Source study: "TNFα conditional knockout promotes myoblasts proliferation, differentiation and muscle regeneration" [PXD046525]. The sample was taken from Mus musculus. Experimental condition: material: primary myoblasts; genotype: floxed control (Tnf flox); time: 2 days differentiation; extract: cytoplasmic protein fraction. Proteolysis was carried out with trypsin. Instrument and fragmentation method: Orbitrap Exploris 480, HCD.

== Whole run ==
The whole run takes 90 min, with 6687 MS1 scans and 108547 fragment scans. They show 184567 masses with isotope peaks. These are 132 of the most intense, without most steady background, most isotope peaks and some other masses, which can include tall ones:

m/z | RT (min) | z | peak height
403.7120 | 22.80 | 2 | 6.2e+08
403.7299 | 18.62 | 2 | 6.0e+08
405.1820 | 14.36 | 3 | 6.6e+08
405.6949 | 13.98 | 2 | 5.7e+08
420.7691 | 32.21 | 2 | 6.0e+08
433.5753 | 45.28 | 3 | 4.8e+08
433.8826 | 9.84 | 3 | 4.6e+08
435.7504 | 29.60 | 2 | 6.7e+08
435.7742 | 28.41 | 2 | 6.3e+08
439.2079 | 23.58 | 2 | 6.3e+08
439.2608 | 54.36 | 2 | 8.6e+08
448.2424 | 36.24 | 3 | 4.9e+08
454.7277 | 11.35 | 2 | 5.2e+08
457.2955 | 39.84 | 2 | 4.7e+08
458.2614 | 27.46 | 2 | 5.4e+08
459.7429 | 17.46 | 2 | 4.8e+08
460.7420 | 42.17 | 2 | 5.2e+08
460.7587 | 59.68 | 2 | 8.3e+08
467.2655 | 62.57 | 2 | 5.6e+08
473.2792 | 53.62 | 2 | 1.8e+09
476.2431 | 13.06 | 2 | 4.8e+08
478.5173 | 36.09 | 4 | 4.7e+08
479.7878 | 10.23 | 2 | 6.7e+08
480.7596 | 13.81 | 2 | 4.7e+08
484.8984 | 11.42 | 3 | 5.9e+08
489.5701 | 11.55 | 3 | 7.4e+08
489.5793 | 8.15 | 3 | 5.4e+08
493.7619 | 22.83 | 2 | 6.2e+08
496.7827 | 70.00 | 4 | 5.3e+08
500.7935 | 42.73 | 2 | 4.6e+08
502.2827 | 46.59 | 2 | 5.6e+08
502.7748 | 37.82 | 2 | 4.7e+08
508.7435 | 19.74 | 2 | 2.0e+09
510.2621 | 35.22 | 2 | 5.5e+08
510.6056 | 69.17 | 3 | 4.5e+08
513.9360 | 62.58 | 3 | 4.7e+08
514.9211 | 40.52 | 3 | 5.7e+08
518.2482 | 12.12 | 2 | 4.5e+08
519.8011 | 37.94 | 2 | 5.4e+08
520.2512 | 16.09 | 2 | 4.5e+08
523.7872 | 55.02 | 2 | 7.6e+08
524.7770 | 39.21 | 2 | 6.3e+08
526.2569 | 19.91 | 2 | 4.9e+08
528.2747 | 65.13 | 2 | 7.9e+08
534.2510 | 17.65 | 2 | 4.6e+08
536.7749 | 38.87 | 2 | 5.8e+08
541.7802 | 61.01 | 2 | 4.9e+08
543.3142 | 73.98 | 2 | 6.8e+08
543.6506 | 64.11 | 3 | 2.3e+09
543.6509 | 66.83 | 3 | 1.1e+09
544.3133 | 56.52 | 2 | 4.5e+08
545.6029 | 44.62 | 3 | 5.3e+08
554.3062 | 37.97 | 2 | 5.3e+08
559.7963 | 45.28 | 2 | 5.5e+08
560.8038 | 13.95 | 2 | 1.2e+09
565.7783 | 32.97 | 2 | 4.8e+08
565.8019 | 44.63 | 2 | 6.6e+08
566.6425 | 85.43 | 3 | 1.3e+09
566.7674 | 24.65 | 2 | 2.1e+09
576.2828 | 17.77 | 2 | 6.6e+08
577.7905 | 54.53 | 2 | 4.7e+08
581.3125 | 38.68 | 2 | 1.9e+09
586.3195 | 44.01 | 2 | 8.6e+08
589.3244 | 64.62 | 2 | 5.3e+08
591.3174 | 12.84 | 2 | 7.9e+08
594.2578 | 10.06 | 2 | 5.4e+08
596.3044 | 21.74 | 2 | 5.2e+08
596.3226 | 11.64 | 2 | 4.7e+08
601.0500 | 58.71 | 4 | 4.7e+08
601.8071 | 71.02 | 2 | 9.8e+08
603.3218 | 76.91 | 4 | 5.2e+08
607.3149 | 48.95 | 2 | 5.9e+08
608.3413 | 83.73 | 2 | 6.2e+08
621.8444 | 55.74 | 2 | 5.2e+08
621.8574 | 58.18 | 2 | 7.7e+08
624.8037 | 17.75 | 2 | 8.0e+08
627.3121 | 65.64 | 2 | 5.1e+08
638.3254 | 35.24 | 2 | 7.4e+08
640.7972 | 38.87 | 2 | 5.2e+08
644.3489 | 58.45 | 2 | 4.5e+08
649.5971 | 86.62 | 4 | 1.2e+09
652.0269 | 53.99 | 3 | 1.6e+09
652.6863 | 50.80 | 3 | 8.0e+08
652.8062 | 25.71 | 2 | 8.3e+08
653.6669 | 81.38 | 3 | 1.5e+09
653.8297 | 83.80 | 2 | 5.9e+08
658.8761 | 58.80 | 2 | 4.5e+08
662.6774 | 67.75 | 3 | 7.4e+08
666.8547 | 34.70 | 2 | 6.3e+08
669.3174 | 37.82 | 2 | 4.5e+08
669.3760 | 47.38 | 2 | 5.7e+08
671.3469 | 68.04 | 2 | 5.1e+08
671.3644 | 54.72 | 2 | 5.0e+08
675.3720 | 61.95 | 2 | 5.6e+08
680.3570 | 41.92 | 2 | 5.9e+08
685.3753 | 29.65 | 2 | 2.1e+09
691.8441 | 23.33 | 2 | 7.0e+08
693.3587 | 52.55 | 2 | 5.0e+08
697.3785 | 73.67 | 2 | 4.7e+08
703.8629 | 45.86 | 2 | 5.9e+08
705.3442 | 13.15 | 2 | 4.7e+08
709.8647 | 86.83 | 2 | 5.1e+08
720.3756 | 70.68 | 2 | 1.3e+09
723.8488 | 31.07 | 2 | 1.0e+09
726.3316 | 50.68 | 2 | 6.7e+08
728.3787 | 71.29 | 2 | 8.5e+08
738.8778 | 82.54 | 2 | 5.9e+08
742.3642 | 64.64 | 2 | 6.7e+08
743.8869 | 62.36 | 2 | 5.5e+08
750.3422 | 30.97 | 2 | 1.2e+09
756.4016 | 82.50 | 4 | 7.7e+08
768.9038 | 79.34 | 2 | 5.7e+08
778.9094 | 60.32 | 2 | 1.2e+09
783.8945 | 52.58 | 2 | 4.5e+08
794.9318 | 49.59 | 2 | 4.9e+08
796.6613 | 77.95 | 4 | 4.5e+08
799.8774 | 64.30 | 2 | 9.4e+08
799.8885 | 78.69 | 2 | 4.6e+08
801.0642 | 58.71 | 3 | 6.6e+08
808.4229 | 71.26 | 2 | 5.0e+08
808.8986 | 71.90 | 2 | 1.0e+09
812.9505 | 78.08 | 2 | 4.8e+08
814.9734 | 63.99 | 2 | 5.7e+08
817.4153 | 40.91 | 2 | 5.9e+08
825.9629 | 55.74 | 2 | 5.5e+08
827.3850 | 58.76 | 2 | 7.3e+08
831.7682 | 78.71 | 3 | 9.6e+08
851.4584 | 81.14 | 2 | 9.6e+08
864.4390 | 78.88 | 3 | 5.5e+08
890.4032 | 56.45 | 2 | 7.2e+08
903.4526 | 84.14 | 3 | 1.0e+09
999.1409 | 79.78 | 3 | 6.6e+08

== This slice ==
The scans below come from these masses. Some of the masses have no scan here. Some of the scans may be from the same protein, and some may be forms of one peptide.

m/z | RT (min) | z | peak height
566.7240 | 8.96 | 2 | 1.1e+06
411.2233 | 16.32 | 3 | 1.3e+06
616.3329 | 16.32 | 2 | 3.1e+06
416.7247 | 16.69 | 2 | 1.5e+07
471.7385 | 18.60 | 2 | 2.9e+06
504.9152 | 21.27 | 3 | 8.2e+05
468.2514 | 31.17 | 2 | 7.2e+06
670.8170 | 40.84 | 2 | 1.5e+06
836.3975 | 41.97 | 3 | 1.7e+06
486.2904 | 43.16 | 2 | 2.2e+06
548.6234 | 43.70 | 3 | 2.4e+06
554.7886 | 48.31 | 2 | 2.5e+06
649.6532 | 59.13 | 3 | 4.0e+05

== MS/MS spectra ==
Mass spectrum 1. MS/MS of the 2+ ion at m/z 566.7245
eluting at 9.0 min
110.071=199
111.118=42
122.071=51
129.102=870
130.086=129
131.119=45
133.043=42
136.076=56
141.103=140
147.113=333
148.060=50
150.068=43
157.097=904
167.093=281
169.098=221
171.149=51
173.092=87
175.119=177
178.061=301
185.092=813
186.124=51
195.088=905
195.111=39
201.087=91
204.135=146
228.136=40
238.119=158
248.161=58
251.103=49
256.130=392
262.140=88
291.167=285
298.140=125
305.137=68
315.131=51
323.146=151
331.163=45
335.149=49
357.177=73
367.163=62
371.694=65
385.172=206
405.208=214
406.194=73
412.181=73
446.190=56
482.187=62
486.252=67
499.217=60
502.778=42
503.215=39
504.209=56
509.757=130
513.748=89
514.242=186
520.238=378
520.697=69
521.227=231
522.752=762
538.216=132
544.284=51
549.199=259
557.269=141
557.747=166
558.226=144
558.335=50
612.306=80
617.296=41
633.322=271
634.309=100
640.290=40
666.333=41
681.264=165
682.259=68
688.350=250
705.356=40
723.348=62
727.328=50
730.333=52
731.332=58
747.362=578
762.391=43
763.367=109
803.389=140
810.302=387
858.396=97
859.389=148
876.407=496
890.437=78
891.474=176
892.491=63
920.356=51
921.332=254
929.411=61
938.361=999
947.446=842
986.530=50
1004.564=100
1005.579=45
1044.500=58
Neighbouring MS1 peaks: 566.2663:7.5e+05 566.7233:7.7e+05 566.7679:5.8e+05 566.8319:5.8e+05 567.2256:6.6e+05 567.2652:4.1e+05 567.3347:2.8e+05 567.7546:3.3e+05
Sequence: GHQEC[+57.0215]WC[+57.0215]R
Posterior probability: 99%
Interpreted peaks: H immonium 110.071; C(cam) immonium 133.043; a2 167.093; y1 175.119; b2 195.088; b3-H2O 305.137; b3 323.146; y2 335.149; y3-H2O 503.215; y3 521.227; y7 2+ 538.216; y4 681.264; y5 810.302; y6-H2O 920.356; y6-NH3 921.332; y6 938.361

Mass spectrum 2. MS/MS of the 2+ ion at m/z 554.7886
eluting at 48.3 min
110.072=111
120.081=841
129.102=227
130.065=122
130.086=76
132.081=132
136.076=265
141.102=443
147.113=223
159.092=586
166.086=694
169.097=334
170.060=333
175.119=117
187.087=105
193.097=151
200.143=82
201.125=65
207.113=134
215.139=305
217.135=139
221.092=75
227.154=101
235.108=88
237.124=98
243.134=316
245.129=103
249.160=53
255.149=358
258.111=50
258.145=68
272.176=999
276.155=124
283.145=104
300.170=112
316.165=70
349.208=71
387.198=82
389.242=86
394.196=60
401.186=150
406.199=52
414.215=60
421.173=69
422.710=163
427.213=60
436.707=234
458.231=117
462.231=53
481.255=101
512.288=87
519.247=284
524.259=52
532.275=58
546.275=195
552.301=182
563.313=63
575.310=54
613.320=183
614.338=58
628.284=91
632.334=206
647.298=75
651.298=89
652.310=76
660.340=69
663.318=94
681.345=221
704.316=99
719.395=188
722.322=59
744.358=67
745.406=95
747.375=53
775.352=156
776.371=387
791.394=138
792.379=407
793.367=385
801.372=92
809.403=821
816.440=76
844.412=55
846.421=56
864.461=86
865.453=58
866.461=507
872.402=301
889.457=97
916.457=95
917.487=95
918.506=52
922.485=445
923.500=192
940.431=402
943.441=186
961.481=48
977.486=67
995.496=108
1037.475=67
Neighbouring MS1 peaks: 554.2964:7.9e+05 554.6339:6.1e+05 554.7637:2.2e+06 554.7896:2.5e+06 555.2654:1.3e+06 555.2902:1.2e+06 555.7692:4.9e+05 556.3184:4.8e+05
Sequence: WIQEYLEK
Posterior probability: 99%
Interpreted peaks: y1-H2O 129.102; y1-NH3 130.086; Y immonium 136.076; y1 147.113; W immonium 159.092; y2-H2O 258.145; a2 272.176; y2 276.155; b2 300.170; y3 389.242; internal EYL 406.199; internal QEY 421.173; precursor-NH3 2+ 546.275; y4 552.301; y5 681.345; y6-H2O 791.394; y6-NH3 792.379; y6 809.403; y7 922.485

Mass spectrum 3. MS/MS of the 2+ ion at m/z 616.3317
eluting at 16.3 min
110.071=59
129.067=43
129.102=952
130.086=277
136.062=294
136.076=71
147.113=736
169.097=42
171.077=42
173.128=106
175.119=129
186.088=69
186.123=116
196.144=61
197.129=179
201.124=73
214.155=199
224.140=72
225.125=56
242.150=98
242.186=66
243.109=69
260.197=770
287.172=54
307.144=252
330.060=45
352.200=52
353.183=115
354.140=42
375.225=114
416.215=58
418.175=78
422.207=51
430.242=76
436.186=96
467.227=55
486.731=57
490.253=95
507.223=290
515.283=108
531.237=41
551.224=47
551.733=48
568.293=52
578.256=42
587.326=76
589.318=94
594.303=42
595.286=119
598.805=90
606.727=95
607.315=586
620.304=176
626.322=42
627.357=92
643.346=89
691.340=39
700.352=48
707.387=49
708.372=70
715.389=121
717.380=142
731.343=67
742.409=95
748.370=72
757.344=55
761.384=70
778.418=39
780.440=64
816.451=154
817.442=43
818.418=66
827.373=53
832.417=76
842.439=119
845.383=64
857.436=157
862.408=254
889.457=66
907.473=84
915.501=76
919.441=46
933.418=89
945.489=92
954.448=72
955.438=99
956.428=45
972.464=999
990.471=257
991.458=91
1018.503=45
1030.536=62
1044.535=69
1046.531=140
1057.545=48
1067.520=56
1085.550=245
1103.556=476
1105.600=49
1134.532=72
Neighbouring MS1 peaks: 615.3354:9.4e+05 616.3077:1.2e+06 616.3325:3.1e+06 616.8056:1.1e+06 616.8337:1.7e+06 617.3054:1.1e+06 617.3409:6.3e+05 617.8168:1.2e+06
Sequence: KGTEVQVDDIK
Posterior probability: 99%
Interpreted peaks: y1-H2O 129.102; y1-NH3 130.086; y1 147.113; b2-NH3 169.097; b2 186.123; y2-H2O 242.186; y2 260.197; b3 287.172; y3 375.225; b4 416.215; b9 2+ 486.731; y4 490.253; b5 515.283; y5 589.318; b6-NH3 626.322; b6 643.346; y6-NH3 700.352; y6 717.380; b7 742.409; y7 816.451; b8 857.436; y8 945.489; b9-H2O 954.448; b9-NH3 955.438; b9 972.464; y9 1046.531; b10 1085.550; y10 1103.556
Further peaks fit a co-eluting peptide: QLQNQLAEC[+57.0215]K/2 at m/z 616.31, with b2 242.150; y2 307.144; y3 436.186; y4 507.223; y5 620.304; y6 748.370; y7 862.408; y8 990.471

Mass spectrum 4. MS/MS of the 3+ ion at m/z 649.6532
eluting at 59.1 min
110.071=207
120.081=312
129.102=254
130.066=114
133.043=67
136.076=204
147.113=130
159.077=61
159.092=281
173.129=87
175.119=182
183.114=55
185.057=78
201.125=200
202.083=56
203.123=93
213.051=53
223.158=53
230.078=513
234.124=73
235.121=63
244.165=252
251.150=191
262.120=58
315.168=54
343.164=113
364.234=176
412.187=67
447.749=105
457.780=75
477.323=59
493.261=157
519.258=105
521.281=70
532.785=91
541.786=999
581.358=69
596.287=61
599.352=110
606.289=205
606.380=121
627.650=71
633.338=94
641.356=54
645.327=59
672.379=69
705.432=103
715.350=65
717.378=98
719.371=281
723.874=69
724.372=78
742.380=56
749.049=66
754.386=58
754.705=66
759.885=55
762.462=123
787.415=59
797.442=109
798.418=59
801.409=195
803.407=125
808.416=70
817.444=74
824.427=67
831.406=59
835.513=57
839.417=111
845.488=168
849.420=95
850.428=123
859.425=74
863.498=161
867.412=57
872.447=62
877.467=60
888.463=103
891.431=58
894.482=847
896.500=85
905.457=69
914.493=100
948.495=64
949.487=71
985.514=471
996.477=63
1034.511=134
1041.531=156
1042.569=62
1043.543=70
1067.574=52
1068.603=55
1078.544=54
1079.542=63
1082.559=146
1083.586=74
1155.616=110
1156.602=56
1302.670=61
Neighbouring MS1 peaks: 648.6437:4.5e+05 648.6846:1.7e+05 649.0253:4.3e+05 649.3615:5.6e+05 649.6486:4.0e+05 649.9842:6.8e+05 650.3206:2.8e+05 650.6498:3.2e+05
Sequence: DNLSAGSFNFPSEGHLVR
Posterior probability: 99%
Interpreted peaks: H immonium 110.071; F immonium 120.081; y1 175.119; a2 202.083; b2-NH3 213.051; b2 230.078; a3 315.168; b3 343.164; b4-H2O 412.187; y8 2+ 447.749; y9 2+ 521.281; y5 581.358; y13-NH3 2+ 715.350; y13 2+ 723.874; y13 2+ isotope 724.372; y7 797.442; y16-H2O 2+ 850.428; y16 2+ 859.425; y8-NH3 877.467; y8 894.482; y9 1041.531; y10 1155.616; y11 1302.670
Further peaks fit a co-eluting peptide: LHIIEVGTPPTGNQPFPK/3 at m/z 649.02, with y1 147.113; y2 244.165; b2 251.150; b3 364.234; b4 477.323; b6 705.432; b7 762.462; y7 787.415; y8 888.463; y9 985.514

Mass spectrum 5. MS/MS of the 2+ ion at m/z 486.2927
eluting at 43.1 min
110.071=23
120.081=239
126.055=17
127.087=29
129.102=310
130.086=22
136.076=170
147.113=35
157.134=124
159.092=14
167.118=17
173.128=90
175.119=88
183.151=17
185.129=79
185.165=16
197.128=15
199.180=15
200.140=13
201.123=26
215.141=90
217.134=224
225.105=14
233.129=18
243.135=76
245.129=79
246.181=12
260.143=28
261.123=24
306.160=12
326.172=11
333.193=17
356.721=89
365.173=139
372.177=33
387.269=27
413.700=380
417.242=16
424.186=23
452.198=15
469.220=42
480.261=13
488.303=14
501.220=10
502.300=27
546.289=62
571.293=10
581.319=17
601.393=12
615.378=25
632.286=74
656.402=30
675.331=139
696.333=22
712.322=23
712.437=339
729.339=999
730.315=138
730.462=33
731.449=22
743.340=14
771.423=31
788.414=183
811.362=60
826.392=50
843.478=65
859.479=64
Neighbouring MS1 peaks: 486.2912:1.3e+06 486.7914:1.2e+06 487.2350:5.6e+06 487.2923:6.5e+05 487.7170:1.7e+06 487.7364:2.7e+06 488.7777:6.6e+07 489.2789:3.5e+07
Sequence: KMPLDVLR
Posterior probability: 90%
Interpreted peaks: y1 175.119; b2 260.143; y6 2+ 356.721; y3 387.269; y4 502.300; y5 615.378; y6 712.437; y7 843.478
Further peaks fit a co-eluting peptide: FPPYYMR/2 at m/z 487.23, with b2 245.129; y2 306.160; y3 469.220; y4 632.286; y5 729.339; y6 826.392

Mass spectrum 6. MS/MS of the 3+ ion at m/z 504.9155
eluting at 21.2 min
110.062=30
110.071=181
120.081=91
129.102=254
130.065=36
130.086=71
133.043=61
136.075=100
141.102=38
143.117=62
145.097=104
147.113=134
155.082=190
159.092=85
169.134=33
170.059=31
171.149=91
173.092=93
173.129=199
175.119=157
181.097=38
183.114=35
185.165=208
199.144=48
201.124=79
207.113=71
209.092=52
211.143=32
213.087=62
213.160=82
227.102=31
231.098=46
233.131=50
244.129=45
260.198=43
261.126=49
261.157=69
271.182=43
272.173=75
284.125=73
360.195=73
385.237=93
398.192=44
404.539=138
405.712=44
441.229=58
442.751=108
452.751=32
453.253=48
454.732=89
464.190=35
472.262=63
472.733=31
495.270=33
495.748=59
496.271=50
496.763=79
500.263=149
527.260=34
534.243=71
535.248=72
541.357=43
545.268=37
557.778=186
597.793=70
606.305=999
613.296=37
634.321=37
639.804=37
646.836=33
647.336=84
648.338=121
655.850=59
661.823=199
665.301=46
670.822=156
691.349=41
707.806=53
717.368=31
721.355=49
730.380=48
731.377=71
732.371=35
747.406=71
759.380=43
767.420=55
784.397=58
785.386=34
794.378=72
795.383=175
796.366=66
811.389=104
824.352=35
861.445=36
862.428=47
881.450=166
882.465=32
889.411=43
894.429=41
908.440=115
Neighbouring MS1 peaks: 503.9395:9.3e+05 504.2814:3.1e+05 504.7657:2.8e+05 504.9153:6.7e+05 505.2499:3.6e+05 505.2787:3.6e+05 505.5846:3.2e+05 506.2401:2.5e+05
Sequence: ATEPDDDVELRPR
Posterior probability: 99%
Interpreted peaks: a2 145.097; b2-H2O 155.082; b2 173.092; y1 175.119; y4 2+ 271.182; y2 272.173; b3-H2O 284.125; y6 2+ 385.237; y10 3+ 404.539; y7 2+ 442.751; y8 2+ 500.263; y4 541.357; y9 2+ 557.778; y10-NH3 2+ 597.793; y10 2+ 606.305; y11-H2O 2+ 661.823; y11 2+ 670.822; y12 2+ 721.355

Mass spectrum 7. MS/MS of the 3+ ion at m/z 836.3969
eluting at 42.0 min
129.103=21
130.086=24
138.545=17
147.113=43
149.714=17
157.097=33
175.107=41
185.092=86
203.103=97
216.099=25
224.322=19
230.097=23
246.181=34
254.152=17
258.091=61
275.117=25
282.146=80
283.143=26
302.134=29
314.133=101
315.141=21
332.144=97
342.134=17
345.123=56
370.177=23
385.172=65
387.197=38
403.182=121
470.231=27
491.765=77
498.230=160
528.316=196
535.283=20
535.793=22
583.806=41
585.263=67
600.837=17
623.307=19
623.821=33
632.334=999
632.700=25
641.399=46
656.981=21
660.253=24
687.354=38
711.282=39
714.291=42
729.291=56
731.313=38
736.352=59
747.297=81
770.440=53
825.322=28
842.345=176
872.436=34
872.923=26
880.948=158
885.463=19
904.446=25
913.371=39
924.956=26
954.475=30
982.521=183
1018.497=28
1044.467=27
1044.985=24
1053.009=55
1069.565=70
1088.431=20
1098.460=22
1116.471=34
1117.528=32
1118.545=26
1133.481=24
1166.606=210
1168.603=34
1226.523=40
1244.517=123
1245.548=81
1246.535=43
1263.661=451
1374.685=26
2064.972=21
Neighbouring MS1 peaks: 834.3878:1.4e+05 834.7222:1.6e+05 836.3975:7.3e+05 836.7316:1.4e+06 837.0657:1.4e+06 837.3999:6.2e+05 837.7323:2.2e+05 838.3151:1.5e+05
Sequence: TTEAPC[+57.0215]SPGSQQPPSPDELPANVK
Posterior probability: 99%
Interpreted peaks: y1-H2O 129.103; y1-NH3 130.086; y1 147.113; a2 175.107; b2-H2O 185.092; b2 203.103; internal SQ 216.099; internal PC[+57.0215]-CO 230.097; y2 246.181; internal PC[+57.0215] 258.091; internal PPS 282.146; internal TEA 302.134; b3-H2O 314.133; b3 332.144; internal PC[+57.0215]S 345.123; b4-H2O 385.172; b4 403.182; y9 2+ 491.765; internal PGSQQ 498.230; y5 528.316; y10 2+ 535.283; y11 2+ 583.806; internal PDELPA 623.307; y12-NH3 2+ 623.821; y12 2+ 632.334; y6 641.399; y13-H2O 2+ 687.354; b7-H2O 729.291; b7 747.297; y7 770.440; y17-NH3 2+ 872.436; y17 2+ 880.948; y8 885.463; y9 982.521; y20 2+ 1053.009; y10 1069.565; b11-H2O 1098.460; b11 1116.471; y11 1166.606; b12-H2O 1226.523; b12 1244.517; y12 1263.661; y13-NH3 1374.685

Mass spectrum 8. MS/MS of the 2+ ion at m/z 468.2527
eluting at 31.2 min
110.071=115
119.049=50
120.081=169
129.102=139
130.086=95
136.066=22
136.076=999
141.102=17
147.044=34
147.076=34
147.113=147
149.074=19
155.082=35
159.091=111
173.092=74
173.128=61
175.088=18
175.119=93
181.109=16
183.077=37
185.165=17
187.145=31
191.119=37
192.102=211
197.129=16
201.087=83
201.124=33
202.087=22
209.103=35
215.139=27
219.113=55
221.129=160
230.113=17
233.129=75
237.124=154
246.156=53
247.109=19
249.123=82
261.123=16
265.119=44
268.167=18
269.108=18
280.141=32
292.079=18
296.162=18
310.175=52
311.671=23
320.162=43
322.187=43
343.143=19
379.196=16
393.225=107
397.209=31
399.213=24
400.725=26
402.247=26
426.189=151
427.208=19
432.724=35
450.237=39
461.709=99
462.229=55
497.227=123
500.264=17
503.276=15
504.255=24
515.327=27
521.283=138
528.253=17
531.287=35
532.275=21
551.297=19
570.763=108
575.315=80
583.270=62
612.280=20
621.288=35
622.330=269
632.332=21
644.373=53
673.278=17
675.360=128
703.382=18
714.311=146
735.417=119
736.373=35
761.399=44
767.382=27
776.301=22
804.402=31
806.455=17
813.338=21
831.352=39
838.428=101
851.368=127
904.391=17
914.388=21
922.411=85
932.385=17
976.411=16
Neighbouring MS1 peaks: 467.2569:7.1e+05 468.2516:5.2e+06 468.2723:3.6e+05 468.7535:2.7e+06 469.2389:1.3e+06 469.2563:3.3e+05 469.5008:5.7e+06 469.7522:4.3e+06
Sequence: EALTQAFR
Posterior probability: 99%
Interpreted peaks: F immonium 120.081; a2 173.092; y1 175.119; b2-H2O 183.077; b2 201.087; b3-H2O 296.162; y5 2+ 311.671; y2 322.187; y3 393.225; b4-H2O 397.209; y4-H2O 503.276; y4-NH3 504.255; y4 521.283; y5 622.330; y6 735.417; y7 806.455

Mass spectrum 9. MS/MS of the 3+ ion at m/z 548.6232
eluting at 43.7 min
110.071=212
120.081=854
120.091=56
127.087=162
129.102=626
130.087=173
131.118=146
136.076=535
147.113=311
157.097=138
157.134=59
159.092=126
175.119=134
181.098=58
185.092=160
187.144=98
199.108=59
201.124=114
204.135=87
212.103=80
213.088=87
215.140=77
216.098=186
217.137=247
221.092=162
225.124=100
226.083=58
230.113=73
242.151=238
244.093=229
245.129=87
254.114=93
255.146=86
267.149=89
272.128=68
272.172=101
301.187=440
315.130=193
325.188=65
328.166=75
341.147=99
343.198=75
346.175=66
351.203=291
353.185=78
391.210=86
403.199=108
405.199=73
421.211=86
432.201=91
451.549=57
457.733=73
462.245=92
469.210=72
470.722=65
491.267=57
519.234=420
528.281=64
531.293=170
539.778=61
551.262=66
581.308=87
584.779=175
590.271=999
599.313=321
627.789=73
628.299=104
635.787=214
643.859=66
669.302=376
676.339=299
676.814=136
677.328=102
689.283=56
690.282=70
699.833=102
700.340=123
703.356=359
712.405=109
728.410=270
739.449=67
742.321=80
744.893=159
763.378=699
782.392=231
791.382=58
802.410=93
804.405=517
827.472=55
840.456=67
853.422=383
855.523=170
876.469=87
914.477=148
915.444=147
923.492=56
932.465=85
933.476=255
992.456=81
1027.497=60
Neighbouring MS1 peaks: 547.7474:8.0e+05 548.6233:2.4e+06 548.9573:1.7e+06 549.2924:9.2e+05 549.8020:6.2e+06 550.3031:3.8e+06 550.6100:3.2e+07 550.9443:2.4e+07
Sequence: LQQSAALQTLASC[+57.0215]PR
Posterior probability: 99%
Interpreted peaks: y1 175.119; internal SAA-H2O 212.103; b2-NH3 225.124; internal SAA 230.113; b2 242.151; y2-NH3 255.146; y2 272.172; internal LQT-H2O 325.188; internal LQT 343.198; b3-NH3 353.185; y3 432.201; y8-H2O 2+ 457.733; y4 519.234; b5 528.281; b6-H2O 581.308; y5 590.271; b6 599.313; y6 703.356; b7 712.405; y7 804.405; b8 840.456; y8-NH3 915.444; b9-H2O 923.492; y8 932.465

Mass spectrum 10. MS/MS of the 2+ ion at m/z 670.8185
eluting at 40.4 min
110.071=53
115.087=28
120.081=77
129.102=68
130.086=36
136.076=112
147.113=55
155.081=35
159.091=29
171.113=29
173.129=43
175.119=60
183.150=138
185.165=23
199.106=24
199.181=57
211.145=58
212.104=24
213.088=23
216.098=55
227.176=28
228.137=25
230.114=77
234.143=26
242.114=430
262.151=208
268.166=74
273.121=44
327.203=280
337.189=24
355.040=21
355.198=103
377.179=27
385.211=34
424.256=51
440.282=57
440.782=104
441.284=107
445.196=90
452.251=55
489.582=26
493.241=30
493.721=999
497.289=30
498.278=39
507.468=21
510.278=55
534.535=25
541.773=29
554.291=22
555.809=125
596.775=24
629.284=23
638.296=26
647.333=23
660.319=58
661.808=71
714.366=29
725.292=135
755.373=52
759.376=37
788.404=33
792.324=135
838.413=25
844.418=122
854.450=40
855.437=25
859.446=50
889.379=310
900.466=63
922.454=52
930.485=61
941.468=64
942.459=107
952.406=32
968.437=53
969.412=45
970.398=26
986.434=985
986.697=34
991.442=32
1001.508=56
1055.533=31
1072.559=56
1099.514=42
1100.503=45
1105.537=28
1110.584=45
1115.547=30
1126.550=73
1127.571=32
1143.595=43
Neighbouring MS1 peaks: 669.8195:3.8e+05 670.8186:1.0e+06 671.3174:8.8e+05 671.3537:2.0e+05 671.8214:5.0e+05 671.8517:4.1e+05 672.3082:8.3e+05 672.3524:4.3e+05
Sequence: SGPLPPGGWDDSR
Posterior probability: 99%
Interpreted peaks: internal GP 155.081; W immonium 159.091; y1 175.119; internal PL-CO 183.150; internal PL 211.145; internal PGG 212.104; b3 242.114; y2 262.151; internal GPL 268.166; a4 327.203; b4-H2O 337.189; b4 355.198; y3 377.179; a5 424.256; y8 2+ 445.196; b5 452.251; y9 2+ 493.721; precursor-H2O 2+ 661.808; y7 792.324; y8 889.379; y9-NH3 969.412; y9 986.434; y10 1099.514

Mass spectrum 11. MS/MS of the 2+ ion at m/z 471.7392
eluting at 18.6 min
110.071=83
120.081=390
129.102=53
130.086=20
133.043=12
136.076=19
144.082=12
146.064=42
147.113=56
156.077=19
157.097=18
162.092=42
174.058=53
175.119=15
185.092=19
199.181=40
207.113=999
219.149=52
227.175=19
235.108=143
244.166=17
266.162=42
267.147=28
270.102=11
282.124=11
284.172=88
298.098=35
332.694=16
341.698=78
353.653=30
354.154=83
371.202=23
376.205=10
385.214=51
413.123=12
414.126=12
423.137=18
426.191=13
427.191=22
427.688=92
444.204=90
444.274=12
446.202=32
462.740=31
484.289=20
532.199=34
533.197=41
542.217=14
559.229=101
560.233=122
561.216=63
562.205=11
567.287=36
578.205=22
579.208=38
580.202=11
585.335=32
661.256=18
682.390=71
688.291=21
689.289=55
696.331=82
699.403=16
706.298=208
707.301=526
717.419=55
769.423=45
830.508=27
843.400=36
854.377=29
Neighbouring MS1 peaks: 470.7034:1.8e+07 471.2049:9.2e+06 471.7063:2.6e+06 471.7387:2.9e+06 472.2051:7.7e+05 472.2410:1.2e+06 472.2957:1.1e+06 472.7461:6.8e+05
Sequence: [+42.0106]-MSPTISHK
Posterior probability: 99%
Interpreted peaks: H immonium 110.071; y1-H2O 129.102; y1-NH3 130.086; a1 146.064; y1 147.113; b1 174.058; y2-H2O 266.162; y2-NH3 267.147; y2 284.172; y6-H2O 2+ 332.694; y6 2+ 341.698; y3 371.202; y7-H2O 2+ 376.205; y7 2+ 385.214; y4 484.289; y5 585.335; y6 682.390; y7 769.423

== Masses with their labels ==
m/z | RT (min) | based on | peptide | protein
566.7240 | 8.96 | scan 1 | GHQEC[+57.0215]WC[+57.0215]R | Rabggta
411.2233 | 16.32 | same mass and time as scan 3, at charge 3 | KGTEVQVDDIK | Ruvbl2
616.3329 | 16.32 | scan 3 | KGTEVQVDDIK | Ruvbl2
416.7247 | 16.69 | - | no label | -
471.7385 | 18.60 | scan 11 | [+42.0106]-MSPTISHK | Slc33a1
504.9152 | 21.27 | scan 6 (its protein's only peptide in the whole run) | ATEPDDDVELRPR | Eif2ak3 (rests on one peptide)
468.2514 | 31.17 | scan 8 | EALTQAFR | Ruvbl2
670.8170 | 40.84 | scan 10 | SGPLPPGGWDDSR | Slc33a1
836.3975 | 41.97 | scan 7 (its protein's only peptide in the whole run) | TTEAPC[+57.0215]SPGSQQPPSPDELPANVK | Scrib (rests on one peptide)
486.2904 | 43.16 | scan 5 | KMPLDVLR | Rab12
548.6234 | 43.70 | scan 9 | LQQSAALQTLASC[+57.0215]PR | Rabggta
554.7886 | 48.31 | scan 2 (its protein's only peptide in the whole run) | WIQEYLEK | Cxcl12 (rests on one peptide)
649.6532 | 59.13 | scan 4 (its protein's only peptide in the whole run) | DNLSAGSFNFPSEGHLVR | Dnaaf9 (rests on one peptide)

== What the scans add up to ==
- Scans 1 and 9: 2 peptides of Geranylgeranyl transferase type-2 subunit alpha (Rabggta, Q9JHK4). These scans cover residues 336-343 and 520-534 of its 567 residues.
- Scans 3 and 8: 2 peptides of RuvB-like 2 (Ruvbl2, Q9WTM5). These scans cover residues 117-124 and 417-427 of its 463 residues.
- Scans 10 and 11: 2 peptides of Acetyl-coenzyme A transporter 1 (Slc33a1, Q99J27). These scans cover residues 1-8 and 27-39 of its 550 residues.